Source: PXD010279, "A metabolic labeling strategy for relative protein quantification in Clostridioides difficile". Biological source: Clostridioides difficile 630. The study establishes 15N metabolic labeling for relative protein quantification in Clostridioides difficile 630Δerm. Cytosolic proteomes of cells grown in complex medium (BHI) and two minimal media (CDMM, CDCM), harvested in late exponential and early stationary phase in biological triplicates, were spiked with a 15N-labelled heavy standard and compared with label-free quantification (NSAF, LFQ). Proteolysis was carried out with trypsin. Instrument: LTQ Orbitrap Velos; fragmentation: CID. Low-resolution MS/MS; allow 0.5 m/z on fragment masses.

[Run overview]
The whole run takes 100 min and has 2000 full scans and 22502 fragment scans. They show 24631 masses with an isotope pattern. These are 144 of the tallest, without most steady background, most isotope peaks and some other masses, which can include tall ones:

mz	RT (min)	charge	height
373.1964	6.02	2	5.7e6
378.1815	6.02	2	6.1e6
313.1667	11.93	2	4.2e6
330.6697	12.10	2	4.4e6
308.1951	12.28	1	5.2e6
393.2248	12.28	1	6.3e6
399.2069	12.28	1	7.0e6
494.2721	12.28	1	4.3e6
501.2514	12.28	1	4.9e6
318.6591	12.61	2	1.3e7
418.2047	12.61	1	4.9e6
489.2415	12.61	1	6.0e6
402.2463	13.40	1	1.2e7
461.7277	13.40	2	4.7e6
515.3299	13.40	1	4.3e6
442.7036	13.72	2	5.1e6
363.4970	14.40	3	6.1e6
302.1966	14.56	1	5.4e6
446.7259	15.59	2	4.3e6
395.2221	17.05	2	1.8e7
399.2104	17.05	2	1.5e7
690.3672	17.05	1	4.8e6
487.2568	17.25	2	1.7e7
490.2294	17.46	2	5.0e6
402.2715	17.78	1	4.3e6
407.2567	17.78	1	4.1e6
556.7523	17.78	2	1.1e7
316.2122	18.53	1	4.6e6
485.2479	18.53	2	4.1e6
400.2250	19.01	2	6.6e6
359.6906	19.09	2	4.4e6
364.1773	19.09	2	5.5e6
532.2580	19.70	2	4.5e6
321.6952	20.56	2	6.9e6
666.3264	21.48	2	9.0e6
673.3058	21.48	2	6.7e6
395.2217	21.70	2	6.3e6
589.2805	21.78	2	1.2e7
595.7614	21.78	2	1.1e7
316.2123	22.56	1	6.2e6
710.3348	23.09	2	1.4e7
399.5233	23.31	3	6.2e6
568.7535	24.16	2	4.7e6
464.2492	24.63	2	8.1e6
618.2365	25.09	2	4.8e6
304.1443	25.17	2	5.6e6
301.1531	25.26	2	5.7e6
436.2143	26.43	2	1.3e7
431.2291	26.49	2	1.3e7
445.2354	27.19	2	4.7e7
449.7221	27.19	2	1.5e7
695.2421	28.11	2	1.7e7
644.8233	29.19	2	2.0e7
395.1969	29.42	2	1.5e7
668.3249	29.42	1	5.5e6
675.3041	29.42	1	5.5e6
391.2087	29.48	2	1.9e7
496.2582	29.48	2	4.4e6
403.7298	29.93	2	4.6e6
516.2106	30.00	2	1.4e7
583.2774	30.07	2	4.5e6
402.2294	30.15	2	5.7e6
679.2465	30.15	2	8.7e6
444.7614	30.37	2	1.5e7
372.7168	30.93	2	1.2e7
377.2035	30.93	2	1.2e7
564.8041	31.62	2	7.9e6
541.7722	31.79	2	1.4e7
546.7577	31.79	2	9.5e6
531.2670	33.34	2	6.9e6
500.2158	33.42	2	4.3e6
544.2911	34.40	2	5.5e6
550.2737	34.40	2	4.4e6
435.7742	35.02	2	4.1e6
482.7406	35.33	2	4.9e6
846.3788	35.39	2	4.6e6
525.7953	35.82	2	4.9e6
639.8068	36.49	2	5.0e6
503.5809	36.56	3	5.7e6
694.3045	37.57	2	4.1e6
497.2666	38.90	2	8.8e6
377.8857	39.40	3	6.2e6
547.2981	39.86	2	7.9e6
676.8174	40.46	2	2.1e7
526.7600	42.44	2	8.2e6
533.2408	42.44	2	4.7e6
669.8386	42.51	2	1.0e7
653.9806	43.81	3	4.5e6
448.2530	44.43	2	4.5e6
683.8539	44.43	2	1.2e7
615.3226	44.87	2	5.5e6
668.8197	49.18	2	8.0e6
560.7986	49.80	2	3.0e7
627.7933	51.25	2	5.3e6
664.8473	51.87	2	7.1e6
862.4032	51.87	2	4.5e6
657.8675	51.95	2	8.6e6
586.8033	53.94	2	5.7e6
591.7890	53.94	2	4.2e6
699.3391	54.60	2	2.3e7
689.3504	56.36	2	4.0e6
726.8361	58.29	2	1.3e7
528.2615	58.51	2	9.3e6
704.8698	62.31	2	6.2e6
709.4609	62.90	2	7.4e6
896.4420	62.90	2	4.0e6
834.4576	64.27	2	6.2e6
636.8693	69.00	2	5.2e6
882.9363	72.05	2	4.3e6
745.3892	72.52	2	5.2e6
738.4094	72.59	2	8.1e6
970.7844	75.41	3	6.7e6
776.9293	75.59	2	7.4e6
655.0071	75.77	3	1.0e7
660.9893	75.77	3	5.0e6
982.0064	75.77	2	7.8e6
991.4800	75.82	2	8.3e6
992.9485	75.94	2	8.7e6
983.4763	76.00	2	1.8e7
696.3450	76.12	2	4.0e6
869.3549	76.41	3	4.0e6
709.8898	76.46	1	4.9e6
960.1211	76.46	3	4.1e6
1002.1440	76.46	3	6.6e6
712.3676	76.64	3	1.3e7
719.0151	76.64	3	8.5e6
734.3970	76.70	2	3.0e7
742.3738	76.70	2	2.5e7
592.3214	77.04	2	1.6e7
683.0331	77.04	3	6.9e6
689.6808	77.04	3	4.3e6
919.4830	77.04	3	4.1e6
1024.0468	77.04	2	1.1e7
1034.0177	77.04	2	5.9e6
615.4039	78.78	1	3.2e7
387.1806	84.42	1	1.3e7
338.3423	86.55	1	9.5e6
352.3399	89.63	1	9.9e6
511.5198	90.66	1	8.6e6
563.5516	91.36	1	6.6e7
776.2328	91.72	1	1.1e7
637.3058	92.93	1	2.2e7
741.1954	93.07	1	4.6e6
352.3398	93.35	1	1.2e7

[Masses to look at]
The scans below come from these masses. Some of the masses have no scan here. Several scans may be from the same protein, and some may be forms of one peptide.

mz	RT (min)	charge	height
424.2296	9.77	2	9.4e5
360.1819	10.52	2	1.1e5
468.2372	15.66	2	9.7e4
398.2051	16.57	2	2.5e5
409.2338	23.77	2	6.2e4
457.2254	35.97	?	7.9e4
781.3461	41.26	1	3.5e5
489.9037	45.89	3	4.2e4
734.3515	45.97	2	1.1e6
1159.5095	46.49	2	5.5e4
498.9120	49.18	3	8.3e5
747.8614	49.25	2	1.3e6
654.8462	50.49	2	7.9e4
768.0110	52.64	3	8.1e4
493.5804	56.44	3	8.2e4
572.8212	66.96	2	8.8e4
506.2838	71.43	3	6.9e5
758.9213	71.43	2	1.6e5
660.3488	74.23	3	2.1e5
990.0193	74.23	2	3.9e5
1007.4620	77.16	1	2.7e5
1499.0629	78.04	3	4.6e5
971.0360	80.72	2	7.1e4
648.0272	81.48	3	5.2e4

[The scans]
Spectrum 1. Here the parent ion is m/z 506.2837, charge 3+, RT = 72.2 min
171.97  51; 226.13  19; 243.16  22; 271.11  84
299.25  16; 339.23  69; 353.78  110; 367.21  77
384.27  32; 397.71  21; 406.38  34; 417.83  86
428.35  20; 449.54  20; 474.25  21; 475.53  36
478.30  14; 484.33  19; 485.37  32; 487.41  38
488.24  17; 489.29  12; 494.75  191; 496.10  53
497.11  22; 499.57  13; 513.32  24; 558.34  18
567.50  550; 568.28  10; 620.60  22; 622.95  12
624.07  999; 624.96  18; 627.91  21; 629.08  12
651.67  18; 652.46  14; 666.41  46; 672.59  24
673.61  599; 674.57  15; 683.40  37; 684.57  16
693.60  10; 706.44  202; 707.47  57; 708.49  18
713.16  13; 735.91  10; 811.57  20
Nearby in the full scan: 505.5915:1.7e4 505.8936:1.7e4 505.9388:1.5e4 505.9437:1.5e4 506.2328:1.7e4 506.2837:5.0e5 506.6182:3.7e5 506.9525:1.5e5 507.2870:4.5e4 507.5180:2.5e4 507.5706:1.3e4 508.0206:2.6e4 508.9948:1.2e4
Proposed peptide: GNVLEGLKPESVFK (confidence 99%)
Assigned peaks: 706.44 is y6; 353.78 is y6^2; 417.83 is y7^2; 474.25 is y8^2; 567.50 is y10^2; 624.07 is y11^2; 673.61 is y12^2; 171.97 is b2; 271.11 is b3; 384.27 is b4; 513.32 is b5; 683.40 is b7; 406.38 is b8^2; 367.21 is b4-NH3; 666.41 is b7-NH3; 243.16 is a3; 684.57 is b7 iso1; 707.47 is y6 iso1

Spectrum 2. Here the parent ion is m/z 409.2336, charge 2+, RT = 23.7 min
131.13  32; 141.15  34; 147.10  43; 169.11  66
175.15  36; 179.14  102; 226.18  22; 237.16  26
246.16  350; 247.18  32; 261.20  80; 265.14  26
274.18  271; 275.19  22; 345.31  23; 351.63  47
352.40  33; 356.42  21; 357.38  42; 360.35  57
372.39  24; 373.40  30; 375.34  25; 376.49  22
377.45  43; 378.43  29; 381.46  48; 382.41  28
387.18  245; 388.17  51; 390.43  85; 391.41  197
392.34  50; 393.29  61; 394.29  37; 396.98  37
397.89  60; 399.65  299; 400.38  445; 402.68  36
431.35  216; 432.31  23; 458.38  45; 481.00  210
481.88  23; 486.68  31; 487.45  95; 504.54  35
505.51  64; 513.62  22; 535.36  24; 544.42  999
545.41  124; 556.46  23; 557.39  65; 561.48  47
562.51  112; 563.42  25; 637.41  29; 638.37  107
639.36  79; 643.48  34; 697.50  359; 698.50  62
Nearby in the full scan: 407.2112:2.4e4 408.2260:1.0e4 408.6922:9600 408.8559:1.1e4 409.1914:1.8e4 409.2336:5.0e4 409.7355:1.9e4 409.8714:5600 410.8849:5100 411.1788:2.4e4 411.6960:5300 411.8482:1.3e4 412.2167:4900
Proposed peptide: C(+71.04)VIAVNK (confidence 99%)
Assigned peaks: 261.20 is y2; 360.35 is y3; 431.35 is y4; 544.42 is y5; 643.48 is y6; 274.18 is b2; 387.18 is b3; 458.38 is b4; 557.39 is b5; 246.16 is a2; 400.38 is precursor-H2O^2; 388.17 is b3 iso1; 432.31 is y4 iso1; 545.41 is y5 iso1

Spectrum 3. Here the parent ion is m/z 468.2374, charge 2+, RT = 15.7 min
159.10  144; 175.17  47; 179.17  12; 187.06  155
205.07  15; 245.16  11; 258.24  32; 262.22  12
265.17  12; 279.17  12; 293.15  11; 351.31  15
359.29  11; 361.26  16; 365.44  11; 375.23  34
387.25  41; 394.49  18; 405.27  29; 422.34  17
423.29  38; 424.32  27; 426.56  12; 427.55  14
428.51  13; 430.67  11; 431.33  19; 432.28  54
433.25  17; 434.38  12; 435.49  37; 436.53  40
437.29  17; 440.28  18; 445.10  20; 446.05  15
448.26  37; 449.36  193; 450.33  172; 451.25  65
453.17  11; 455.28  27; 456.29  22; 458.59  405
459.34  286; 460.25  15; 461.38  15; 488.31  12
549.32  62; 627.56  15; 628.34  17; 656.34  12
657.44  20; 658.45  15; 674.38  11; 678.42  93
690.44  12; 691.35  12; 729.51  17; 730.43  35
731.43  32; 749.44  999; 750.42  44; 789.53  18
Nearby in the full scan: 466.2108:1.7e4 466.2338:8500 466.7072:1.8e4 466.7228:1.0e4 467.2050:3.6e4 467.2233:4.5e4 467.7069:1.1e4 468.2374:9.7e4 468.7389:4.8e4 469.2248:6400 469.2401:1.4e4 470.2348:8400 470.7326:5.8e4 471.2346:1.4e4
Proposed peptide: SVAETSVDK (confidence 99%)
Assigned peaks: 448.26 is y4; 549.32 is y5; 678.42 is y6; 749.44 is y7; 375.23 is y7^2; 187.06 is b2; 258.24 is b3; 387.25 is b4; 159.10 is a2; 459.34 is precursor-H2O^2; 750.42 is y7 iso1

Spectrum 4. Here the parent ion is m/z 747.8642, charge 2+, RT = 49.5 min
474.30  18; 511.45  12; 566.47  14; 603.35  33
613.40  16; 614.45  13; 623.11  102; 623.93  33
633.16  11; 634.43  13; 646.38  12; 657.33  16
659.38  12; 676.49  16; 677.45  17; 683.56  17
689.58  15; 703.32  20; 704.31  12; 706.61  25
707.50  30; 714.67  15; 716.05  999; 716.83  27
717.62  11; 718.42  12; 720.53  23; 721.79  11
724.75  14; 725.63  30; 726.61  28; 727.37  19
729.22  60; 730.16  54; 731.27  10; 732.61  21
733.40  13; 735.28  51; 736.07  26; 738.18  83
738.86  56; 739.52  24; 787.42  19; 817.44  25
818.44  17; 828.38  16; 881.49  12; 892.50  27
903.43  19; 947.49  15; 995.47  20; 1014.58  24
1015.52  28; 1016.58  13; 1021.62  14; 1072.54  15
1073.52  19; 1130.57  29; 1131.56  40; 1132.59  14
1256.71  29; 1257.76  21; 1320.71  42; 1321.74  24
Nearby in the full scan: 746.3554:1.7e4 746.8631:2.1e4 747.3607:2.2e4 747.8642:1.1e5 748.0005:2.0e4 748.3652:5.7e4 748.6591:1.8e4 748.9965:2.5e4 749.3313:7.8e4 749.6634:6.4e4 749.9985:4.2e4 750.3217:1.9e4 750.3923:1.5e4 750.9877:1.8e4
Proposed peptide: SSVM(+15.99)SIRDEIADR (confidence 90%)
Assigned peaks: 892.50 is b8

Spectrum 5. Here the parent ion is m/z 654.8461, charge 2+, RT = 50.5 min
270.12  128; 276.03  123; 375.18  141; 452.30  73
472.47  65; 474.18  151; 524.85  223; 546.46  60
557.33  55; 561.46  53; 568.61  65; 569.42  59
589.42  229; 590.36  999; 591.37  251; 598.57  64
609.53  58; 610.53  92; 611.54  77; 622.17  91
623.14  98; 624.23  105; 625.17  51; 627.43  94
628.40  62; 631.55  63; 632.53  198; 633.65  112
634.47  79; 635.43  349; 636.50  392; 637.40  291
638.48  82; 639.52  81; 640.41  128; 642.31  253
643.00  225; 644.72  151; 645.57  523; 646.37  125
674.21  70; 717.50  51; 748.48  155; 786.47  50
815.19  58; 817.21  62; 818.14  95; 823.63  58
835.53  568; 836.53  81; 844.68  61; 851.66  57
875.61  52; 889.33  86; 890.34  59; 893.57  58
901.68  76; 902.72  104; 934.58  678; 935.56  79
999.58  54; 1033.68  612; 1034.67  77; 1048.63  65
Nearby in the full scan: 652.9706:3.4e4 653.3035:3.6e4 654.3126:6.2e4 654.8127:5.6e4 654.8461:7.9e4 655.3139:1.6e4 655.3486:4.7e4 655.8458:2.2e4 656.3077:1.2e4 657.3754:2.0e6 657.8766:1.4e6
Proposed peptide: TC(+71.04)VVSLPVEYK (confidence 99%)
Assigned peaks: 635.43 is y5; 748.48 is y6; 835.53 is y7; 934.58 is y8; 1033.68 is y9; 276.03 is b2; 375.18 is b3; 474.18 is b4; 561.46 is b5; 999.58 is b9; 645.57 is precursor-H2O^2; 836.53 is y7 iso1; 935.56 is y8 iso1; 1034.67 is y9 iso1

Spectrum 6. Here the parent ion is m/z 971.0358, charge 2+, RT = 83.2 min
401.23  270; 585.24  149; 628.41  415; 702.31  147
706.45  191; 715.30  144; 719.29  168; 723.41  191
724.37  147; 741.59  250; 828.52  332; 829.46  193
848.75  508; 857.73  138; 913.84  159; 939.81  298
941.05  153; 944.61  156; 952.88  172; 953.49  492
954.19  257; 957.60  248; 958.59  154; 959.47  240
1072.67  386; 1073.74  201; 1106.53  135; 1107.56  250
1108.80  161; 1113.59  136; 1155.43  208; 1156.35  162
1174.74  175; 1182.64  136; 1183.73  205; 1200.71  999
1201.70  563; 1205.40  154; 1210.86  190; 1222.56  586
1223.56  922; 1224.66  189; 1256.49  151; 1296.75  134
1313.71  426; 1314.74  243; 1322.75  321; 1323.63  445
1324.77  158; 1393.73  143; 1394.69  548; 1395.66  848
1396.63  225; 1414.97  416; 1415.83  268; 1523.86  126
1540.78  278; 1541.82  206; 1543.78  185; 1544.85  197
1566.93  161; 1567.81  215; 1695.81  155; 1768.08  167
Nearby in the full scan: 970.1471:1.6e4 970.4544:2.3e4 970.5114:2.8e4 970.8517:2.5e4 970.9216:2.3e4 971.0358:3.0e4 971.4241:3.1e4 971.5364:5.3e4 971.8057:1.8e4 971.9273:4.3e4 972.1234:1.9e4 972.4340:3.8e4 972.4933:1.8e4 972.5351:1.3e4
Proposed peptide: NLGLETIQDESLNIIIR (confidence 99%)
Assigned peaks: 401.23 is y3; 828.52 is y7; 957.60 is y8; 1072.67 is y9; 1200.71 is y10; 1414.97 is y12; 1543.78 is y13; 857.73 is y15^2; 1113.59 is b10; 1540.78 is b14; 848.75 is y15-H2O^2; 723.41 is b7-H2O; 1523.86 is b14-NH3; 628.41 is b6 or y5; 741.59 is y6 or b7; 1182.64 is b11-H2O or y10-H2O; 1183.73 is y10-NH3 or b11-NH3; 1296.75 is b12-NH3 or y11-NH3; 1313.71 is y11 or b12; 829.46 is y7 iso1; 958.59 is y8 iso1; 1073.74 is y9 iso1; 1201.70 is y10 iso1; 1415.83 is y12 iso1; 1541.82 is b14 iso1; 1544.85 is y13 iso1

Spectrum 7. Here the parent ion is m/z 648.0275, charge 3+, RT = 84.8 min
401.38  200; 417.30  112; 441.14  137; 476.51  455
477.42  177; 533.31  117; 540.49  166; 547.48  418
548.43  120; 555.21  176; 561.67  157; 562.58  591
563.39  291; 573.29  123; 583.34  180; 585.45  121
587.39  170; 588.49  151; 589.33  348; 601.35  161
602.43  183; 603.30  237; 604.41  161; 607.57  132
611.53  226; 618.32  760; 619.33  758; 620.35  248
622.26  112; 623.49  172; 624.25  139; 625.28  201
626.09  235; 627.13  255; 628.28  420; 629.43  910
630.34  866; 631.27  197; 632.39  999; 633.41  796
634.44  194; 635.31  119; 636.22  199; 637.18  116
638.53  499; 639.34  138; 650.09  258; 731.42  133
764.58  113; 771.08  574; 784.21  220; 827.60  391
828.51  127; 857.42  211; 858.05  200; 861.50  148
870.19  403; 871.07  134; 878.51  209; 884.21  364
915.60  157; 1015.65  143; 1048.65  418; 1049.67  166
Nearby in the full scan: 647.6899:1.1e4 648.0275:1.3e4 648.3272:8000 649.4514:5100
Proposed peptide: NLGLETIQDESLNIIIR at M+1 (confidence 60%)
Assigned peaks: 401.38 is y3; 857.42 is y15^2; 771.08 is b14^2; 827.60 is b15^2; 884.21 is b16^2; 628.28 is y5 or b6

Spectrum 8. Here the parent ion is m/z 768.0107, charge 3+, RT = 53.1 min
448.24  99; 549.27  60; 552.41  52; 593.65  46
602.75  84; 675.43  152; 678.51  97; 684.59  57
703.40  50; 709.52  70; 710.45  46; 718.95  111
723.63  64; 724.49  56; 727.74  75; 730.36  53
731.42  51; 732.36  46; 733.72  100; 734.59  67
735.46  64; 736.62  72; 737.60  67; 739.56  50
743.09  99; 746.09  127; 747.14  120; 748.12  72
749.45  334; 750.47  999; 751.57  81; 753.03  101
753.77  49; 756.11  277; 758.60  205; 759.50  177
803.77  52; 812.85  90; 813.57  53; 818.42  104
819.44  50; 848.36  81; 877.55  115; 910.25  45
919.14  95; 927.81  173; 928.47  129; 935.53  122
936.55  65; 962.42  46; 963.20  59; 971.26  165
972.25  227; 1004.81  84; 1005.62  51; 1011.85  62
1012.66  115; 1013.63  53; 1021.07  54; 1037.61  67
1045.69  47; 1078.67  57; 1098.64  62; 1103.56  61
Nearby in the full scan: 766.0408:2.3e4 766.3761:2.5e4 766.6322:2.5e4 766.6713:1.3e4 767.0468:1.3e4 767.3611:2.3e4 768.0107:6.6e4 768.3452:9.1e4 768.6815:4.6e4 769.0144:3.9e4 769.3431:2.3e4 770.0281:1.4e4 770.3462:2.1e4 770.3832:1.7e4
Relative to scan 3, the neutral mass is about 1366.55 Da heavier. Recurring here: that scan's y4, y5, y6 and y7.
Proposed peptide: HEFTTSDPGMTYSVAETSVDK (confidence 99%)
Assigned peaks: 448.24 is y4; 549.27 is y5; 678.51 is y6; 749.45 is y7; 848.36 is y8; 935.53 is y9; 1098.64 is y10; 743.09 is y14^2; 703.40 is b6; 818.42 is b7; 1103.56 is b10; 552.41 is b10^2; 602.75 is b11^2; 812.85 is b15^2; 877.55 is b16^2; 927.81 is b17^2; 1021.07 is b19^2; 1078.67 is b20^2; 718.95 is b13-H2O^2; 919.14 is b17-H2O^2; 675.43 is b12-H2O^2 or a6; 819.44 is b7 iso1; 936.55 is y9 iso1

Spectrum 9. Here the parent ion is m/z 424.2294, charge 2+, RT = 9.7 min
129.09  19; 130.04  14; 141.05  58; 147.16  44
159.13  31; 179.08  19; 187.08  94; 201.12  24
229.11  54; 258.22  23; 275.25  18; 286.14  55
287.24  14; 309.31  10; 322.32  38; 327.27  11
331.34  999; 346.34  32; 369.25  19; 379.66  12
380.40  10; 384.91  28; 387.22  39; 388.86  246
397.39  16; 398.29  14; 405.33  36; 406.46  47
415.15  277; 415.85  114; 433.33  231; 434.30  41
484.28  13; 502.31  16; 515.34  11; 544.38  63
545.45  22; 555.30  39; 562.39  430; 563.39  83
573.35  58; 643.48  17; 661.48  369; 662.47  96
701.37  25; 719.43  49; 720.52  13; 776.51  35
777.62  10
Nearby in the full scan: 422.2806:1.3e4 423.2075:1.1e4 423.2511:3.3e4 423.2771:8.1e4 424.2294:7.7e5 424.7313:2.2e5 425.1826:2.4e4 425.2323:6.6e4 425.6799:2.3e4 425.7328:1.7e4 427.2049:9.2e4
Proposed peptide: ADVESAKK (confidence 99%)
Assigned peaks: 147.16 is y1; 275.25 is y2; 346.34 is y3; 433.33 is y4; 562.39 is y5; 661.48 is y6; 331.34 is y6^2; 776.51 is y7; 388.86 is y7^2; 187.08 is b2; 286.14 is b3; 502.31 is b5; 573.35 is b6; 701.37 is b7; 544.38 is y5-H2O; 555.30 is b6-H2O; 159.13 is a2; 387.22 is a4; 434.30 is y4 iso1; 545.45 is y5-H2O iso1; 563.39 is y5 iso1; 662.47 is y6 iso1; 777.62 is y7 iso1

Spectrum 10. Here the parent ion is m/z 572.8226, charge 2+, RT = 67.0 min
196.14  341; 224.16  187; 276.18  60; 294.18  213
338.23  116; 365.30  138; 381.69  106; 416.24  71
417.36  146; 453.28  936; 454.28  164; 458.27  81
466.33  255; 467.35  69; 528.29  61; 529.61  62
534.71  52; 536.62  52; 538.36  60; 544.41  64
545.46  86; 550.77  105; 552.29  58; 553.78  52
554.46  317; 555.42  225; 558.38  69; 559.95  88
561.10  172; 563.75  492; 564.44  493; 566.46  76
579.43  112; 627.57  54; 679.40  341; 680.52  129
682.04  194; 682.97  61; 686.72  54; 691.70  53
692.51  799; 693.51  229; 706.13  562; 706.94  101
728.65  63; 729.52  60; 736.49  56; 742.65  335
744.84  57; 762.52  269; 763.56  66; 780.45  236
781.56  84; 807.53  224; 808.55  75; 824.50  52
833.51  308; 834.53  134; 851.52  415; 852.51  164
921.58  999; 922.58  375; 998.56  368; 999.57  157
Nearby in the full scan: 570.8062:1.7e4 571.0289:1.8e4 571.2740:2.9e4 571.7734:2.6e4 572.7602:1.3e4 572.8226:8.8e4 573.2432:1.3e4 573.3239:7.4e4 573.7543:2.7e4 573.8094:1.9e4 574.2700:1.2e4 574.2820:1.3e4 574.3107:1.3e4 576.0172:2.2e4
Proposed peptide: (-17.03)-QINNILTAFK (confidence 99%)
Assigned peaks: 294.18 is y2; 365.30 is y3; 466.33 is y4; 579.43 is y5; 692.51 is y6; 453.28 is b4; 566.46 is b5; 679.40 is b6; 780.45 is b7; 851.52 is b8; 998.56 is b9; 276.18 is y2-H2O; 762.52 is b7-H2O; 833.51 is b8-H2O; 538.36 is a5; 563.75 is precursor-H2O^2; 454.28 is b4 iso1; 467.35 is y4 iso1; 680.52 is b6 iso1; 693.51 is y6 iso1; 781.56 is b7 iso1; 834.53 is b8-H2O iso1; 852.51 is b8 iso1; 999.57 is b9 iso1

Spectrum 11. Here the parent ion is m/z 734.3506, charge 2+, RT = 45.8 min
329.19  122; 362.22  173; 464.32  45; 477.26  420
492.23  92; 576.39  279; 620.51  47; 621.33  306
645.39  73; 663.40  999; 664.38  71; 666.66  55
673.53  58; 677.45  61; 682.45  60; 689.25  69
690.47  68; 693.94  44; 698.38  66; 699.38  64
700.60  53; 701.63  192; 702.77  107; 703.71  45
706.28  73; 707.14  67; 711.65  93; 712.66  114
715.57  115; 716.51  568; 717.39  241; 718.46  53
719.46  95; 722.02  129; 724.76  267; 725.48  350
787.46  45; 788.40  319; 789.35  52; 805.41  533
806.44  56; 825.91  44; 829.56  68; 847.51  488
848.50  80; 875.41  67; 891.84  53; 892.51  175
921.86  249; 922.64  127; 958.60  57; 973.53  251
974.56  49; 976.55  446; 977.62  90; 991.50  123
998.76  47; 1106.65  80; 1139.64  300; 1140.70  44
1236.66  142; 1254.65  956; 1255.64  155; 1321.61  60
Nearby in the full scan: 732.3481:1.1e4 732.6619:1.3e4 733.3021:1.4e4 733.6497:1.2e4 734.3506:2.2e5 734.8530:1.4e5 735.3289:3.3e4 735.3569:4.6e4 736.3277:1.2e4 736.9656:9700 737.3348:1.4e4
Proposed peptide: NVDYELASVDGGTK (confidence 99%)
Assigned peaks: 362.22 is y4; 477.26 is y5; 576.39 is y6; 663.40 is y7; 847.51 is y9; 976.55 is y10; 1139.64 is y11; 1254.65 is y12; 677.45 is y13^2; 329.19 is b3; 492.23 is b4; 621.33 is b5; 805.41 is b7; 892.51 is b8; 991.50 is b9; 1106.65 is b10; 1321.61 is b13; 645.39 is y7-H2O; 829.56 is y9-H2O; 958.60 is y10-H2O; 1236.66 is y12-H2O; 787.46 is b7-H2O; 788.40 is b7-NH3; 875.41 is b8-NH3; 973.53 is b9-H2O; 464.32 is a4; 725.48 is precursor-H2O^2; 664.38 is y7 iso1; 789.35 is b7-NH3 iso1; 806.44 is b7 iso1; 848.50 is y9 iso1; 977.62 is y10 iso1; 1140.70 is y11 iso1; 1255.64 is y12 iso1

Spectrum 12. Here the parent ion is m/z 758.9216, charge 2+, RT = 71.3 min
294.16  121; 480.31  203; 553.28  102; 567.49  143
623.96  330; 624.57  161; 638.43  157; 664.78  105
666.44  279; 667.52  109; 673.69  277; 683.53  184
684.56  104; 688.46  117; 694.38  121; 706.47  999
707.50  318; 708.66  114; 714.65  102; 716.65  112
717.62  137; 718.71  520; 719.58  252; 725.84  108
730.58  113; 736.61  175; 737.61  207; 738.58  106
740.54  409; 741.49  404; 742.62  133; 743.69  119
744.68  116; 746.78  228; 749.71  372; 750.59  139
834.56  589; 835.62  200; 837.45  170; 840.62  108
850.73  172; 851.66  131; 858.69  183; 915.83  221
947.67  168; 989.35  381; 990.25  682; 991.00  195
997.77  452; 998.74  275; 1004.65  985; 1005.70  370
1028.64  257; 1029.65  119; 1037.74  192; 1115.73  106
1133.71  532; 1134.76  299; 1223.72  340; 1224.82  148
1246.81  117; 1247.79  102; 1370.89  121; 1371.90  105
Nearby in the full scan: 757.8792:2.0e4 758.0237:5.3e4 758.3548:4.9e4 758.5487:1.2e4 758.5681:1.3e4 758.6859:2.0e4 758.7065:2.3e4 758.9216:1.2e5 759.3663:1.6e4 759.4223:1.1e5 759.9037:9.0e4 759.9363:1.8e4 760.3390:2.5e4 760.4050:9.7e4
The same neutral mass as scan 1, at another charge. Recurring here: scan 1's b7, y6, y10^2, y11^2 and y12^2.
Proposed peptide: GNVLEGLKPESVFK (confidence 99%)
Assigned peaks: 294.16 is y2; 480.31 is y4; 706.47 is y6; 834.56 is y7; 947.67 is y8; 1004.65 is y9; 1133.71 is y10; 567.49 is y10^2; 1246.81 is y11; 623.96 is y11^2; 673.69 is y12^2; 730.58 is y13^2; 683.53 is b7; 1037.74 is b10; 1223.72 is b12; 1370.89 is b13; 688.46 is y6-H2O; 553.28 is b6-NH3; 666.44 is b7-NH3; 749.71 is precursor-H2O^2; 667.52 is b7-NH3 iso1; 684.56 is b7 iso1; 707.50 is y6 iso1; 835.62 is y7 iso1; 1005.70 is y9 iso1; 1134.76 is y10 iso1; 1224.82 is b12 iso1; 1247.79 is y11 iso1; 1371.90 is b13 iso1

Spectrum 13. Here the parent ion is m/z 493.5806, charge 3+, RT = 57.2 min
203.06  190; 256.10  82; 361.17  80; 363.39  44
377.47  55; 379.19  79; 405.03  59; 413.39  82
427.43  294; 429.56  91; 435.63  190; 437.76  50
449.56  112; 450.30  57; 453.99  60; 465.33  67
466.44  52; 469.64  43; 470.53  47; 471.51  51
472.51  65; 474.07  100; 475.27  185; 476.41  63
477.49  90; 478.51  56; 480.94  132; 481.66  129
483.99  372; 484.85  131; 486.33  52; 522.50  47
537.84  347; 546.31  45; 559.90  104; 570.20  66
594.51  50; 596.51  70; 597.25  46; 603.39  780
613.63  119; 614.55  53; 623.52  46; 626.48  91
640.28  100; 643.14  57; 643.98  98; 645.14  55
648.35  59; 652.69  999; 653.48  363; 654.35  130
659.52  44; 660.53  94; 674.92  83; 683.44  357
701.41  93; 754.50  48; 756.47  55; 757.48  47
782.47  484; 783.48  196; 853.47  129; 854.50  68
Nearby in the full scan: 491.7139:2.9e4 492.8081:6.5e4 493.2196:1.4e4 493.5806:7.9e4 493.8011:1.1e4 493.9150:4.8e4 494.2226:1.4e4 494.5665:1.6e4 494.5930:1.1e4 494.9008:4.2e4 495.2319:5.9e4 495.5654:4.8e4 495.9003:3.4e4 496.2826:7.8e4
Proposed peptide: SSVMSIRDEIADR (confidence 98%)
Assigned peaks: 361.17 is y3; 437.76 is y7^2; 537.84 is y9^2; 559.90 is b10^2; 256.10 is b3-H2O; 474.07 is y4 or b5-H2O; 603.39 is y5 or y10^2; 643.98 is b12-H2O^2 or y11-H2O^2; 652.69 is y11^2 or b12^2

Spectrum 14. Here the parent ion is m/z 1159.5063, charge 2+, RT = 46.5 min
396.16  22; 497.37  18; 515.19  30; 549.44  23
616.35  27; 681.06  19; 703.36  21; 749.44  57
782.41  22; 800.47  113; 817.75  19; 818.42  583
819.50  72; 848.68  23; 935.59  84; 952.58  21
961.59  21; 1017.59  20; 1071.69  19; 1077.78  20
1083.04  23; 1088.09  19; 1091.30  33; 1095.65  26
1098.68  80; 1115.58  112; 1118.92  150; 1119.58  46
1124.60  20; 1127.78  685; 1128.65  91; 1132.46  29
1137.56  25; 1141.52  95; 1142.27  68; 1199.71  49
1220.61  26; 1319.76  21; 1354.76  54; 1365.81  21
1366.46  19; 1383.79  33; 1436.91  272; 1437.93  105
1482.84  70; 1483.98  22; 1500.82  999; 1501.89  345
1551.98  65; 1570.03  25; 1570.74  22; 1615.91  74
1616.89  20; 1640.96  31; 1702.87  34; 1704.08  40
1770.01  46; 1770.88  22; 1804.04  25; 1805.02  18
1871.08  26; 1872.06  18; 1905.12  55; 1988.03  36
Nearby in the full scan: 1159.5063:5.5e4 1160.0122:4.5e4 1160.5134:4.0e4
Against scan 8, this peptide measures about 15.99 Da heavier. Shared peaks include scan 8's b6, b7, y5, y7, y8, y9 and y10. Moved by the same mass: scan 8's b10 to 1119.58.
Proposed peptide: HEFTTSDPGM(+15.99)TYSVAETSVDK (confidence 98%)
Assigned peaks: 549.44 is y5; 749.44 is y7; 848.68 is y8; 935.59 is y9; 1098.68 is y10; 1199.71 is y11; 1500.82 is y14; 1615.91 is y15; 1702.87 is y16; 1804.04 is y17; 1091.30 is y20^2; 616.35 is b5; 703.36 is b6; 818.42 is b7; 1119.58 is b10; 1220.61 is b11; 1383.79 is b12; 1640.96 is b15; 1770.01 is b16; 1871.08 is b17; 1482.84 is y14-H2O; 396.16 is b3-H2O; 497.37 is b4-H2O; 800.47 is b7-H2O; 1365.81 is b12-H2O; 819.50 is b7 iso1; 1483.98 is y14-H2O iso1; 1501.89 is y14 iso1; 1616.89 is y15 iso1; 1770.88 is b16 iso1; 1805.02 is y17 iso1; 1872.06 is b17 iso1

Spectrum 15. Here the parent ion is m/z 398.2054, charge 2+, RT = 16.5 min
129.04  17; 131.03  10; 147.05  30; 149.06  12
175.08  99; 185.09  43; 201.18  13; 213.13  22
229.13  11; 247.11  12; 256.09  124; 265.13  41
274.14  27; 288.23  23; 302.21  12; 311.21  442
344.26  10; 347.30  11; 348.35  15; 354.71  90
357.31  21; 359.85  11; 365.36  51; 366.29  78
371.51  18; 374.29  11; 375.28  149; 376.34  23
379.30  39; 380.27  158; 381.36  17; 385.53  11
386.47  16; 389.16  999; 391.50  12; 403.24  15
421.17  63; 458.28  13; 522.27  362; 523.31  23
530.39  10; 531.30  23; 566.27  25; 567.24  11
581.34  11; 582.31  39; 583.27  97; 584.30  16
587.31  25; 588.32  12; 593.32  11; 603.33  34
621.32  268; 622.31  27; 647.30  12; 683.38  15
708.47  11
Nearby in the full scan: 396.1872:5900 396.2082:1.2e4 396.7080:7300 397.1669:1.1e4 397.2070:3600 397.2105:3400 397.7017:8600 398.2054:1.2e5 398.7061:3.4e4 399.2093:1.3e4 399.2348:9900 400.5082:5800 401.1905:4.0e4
Proposed peptide: SSVM(+15.99)SIR (confidence 99%)
Assigned peaks: 288.23 is y2; 375.28 is y3; 522.27 is y4; 311.21 is y5^2; 354.71 is y6^2; 274.14 is b3; 421.17 is b4; 357.31 is y3-H2O; 256.09 is b3-H2O; 147.05 is a2; 175.08 is b2 or y1; 621.32 is y5 or b6; 389.16 is precursor-H2O^2; 376.34 is y3 iso1; 523.31 is y4 iso1

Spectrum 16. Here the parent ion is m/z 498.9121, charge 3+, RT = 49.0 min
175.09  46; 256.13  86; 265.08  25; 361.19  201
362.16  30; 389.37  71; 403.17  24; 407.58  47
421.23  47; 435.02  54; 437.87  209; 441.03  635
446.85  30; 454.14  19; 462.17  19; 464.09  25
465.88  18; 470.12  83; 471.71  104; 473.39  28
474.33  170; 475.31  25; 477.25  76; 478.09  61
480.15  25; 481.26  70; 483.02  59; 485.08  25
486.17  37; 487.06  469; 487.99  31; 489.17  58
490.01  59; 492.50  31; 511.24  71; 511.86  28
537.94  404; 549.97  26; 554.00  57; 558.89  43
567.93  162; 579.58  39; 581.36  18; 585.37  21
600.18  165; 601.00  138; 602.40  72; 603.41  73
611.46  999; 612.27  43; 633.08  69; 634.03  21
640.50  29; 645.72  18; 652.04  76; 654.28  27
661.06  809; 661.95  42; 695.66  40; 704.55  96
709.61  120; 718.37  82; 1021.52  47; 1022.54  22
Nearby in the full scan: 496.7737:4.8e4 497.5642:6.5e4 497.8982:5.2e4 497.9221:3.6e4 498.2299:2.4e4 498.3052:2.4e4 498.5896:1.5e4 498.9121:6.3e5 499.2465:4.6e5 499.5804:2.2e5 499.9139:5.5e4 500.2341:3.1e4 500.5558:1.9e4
Relative to scan 13, the neutral mass is about 15.99 Da heavier. Shared peaks include that scan's y3 and y9^2. Moved by the same mass, divided by the ion's charge: that scan's b10^2 to 567.93.
Proposed peptide: SSVM(+15.99)SIRDEIADR (confidence 99%)
Assigned peaks: 361.19 is y3; 474.33 is y4; 718.37 is y6; 537.94 is y9^2; 611.46 is y10^2; 441.03 is y11^3; 704.55 is y12^2; 470.12 is y12^3; 421.23 is b4; 389.37 is b7^2; 446.85 is b8^2; 1021.52 is b9; 511.24 is b9^2; 567.93 is b10^2; 585.37 is y5-H2O; 256.13 is b3-H2O; 403.17 is b4-H2O; 437.87 is y7^2 or b8-H2O^2; 661.06 is y11^2 or b12^2; 362.16 is y3 iso1; 475.31 is y4 iso1; 1022.54 is b9 iso1

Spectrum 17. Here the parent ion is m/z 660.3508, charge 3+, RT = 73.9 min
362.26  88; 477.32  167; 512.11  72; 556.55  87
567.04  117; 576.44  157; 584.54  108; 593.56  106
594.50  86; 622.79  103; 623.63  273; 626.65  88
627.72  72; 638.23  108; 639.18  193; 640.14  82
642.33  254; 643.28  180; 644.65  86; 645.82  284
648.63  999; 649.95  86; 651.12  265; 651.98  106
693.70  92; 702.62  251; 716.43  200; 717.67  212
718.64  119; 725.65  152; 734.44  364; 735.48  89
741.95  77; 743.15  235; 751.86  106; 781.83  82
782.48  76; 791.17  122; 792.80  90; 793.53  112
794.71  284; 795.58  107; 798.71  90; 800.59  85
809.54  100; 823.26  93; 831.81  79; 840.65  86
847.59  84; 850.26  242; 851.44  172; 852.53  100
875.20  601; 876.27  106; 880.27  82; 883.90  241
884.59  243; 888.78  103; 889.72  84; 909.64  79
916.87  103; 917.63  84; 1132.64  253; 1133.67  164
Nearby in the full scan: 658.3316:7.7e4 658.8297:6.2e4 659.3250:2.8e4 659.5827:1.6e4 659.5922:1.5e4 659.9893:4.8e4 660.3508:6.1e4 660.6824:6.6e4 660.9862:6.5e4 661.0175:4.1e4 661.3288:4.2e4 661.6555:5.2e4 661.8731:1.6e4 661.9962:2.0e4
Against scan 11, the neutral mass is about 511.34 Da heavier. Recurring here: scan 11's y4, y5, y6 and y9. Moved by the same mass: that scan's b5 to 1132.64 (b10 here).
Proposed peptide: VLSVLNVDYELASVDGGTK (confidence 99%)
Assigned peaks: 362.26 is y4; 477.32 is y5; 576.44 is y6; 734.44 is y8; 847.59 is y9; 791.17 is y15^2; 1132.64 is b10; 567.04 is b10^2; 623.63 is b11^2; 702.62 is b13^2; 809.54 is b15^2; 716.43 is y8-H2O; 875.20 is y17-H2O^2; 743.15 is b14-H2O^2; 840.65 is y16^2 or b8; 735.48 is y8 iso1; 1133.67 is b10 iso1

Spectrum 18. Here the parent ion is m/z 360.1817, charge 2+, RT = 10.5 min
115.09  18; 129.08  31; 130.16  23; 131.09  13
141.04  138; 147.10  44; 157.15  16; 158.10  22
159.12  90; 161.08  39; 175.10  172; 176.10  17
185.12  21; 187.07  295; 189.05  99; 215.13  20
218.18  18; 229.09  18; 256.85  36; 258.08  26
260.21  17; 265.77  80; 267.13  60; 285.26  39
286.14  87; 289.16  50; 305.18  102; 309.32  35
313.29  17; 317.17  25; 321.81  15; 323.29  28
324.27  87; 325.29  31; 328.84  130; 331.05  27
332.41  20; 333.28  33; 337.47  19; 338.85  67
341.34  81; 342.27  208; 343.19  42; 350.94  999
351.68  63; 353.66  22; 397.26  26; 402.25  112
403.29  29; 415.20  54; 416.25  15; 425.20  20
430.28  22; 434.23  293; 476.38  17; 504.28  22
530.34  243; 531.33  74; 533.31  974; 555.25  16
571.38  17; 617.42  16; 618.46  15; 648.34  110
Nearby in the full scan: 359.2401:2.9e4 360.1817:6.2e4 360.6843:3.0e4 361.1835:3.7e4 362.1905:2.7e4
Relative to scan 9, the neutral mass is about 128.10 Da lighter. The peaks in common include that scan's b2, b3 and y1. Moved by the same mass, divided by the ion's charge: scan 9's y4 to 305.18 (y3 here), y5 to 434.23 (y4 here), y6 to 533.31 (y5 here), y6^2 to 267.13 (y5^2 here), y7 to 648.34 (y6 here).
Proposed peptide: ADVESAK (confidence 99%)
Assigned peaks: 147.10 is y1; 305.18 is y3; 434.23 is y4; 533.31 is y5; 267.13 is y5^2; 648.34 is y6; 187.07 is b2; 286.14 is b3; 415.20 is b4; 129.08 is y1-H2O; 397.26 is b4-H2O; 159.12 is a2; 350.94 is precursor-H2O^2

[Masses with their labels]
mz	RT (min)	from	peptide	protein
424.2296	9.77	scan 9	ADVESAKK	pepD
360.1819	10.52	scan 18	ADVESAK	pepD
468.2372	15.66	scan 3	SVAETSVDK	pepD
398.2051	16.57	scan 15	SSVM(+15.99)SIR	pepD
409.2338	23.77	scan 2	C(+71.04)VIAVNK	pepD
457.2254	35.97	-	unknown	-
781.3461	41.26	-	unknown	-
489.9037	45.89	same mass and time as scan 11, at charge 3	NVDYELASVDGGTK	pepD
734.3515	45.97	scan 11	NVDYELASVDGGTK	pepD
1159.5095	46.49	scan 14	HEFTTSDPGM(+15.99)TYSVAETSVDK	pepD
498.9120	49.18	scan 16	SSVM(+15.99)SIRDEIADR	pepD
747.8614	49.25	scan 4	SSVM(+15.99)SIRDEIADR	pepD
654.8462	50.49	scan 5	TC(+71.04)VVSLPVEYK	pepD
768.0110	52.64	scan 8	HEFTTSDPGMTYSVAETSVDK	pepD
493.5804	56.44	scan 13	SSVMSIRDEIADR	pepD
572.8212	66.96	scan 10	(-17.03)-QINNILTAFK	a variant or close relative of pepD
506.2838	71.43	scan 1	GNVLEGLKPESVFK	pepD
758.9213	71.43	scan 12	GNVLEGLKPESVFK	pepD
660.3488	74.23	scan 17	VLSVLNVDYELASVDGGTK	pepD
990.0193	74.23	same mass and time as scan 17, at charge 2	VLSVLNVDYELASVDGGTK	pepD
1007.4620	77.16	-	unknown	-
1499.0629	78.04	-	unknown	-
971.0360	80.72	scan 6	NLGLETIQDESLNIIIR	pepD
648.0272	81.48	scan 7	NLGLETIQDESLNIIIR at M+1 (uncertain)	pepD, if the peptide is right

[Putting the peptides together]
- Scans 1, 2, 3, 4, 5, 6, 8, 9, 10, 11, 12, 13, 14, 15, 16, 17 and 18: 13 peptides of Cytosol non-specific dipeptidase (pepD, Q189Q4) or of its close relatives. Scan 7 may belong here too.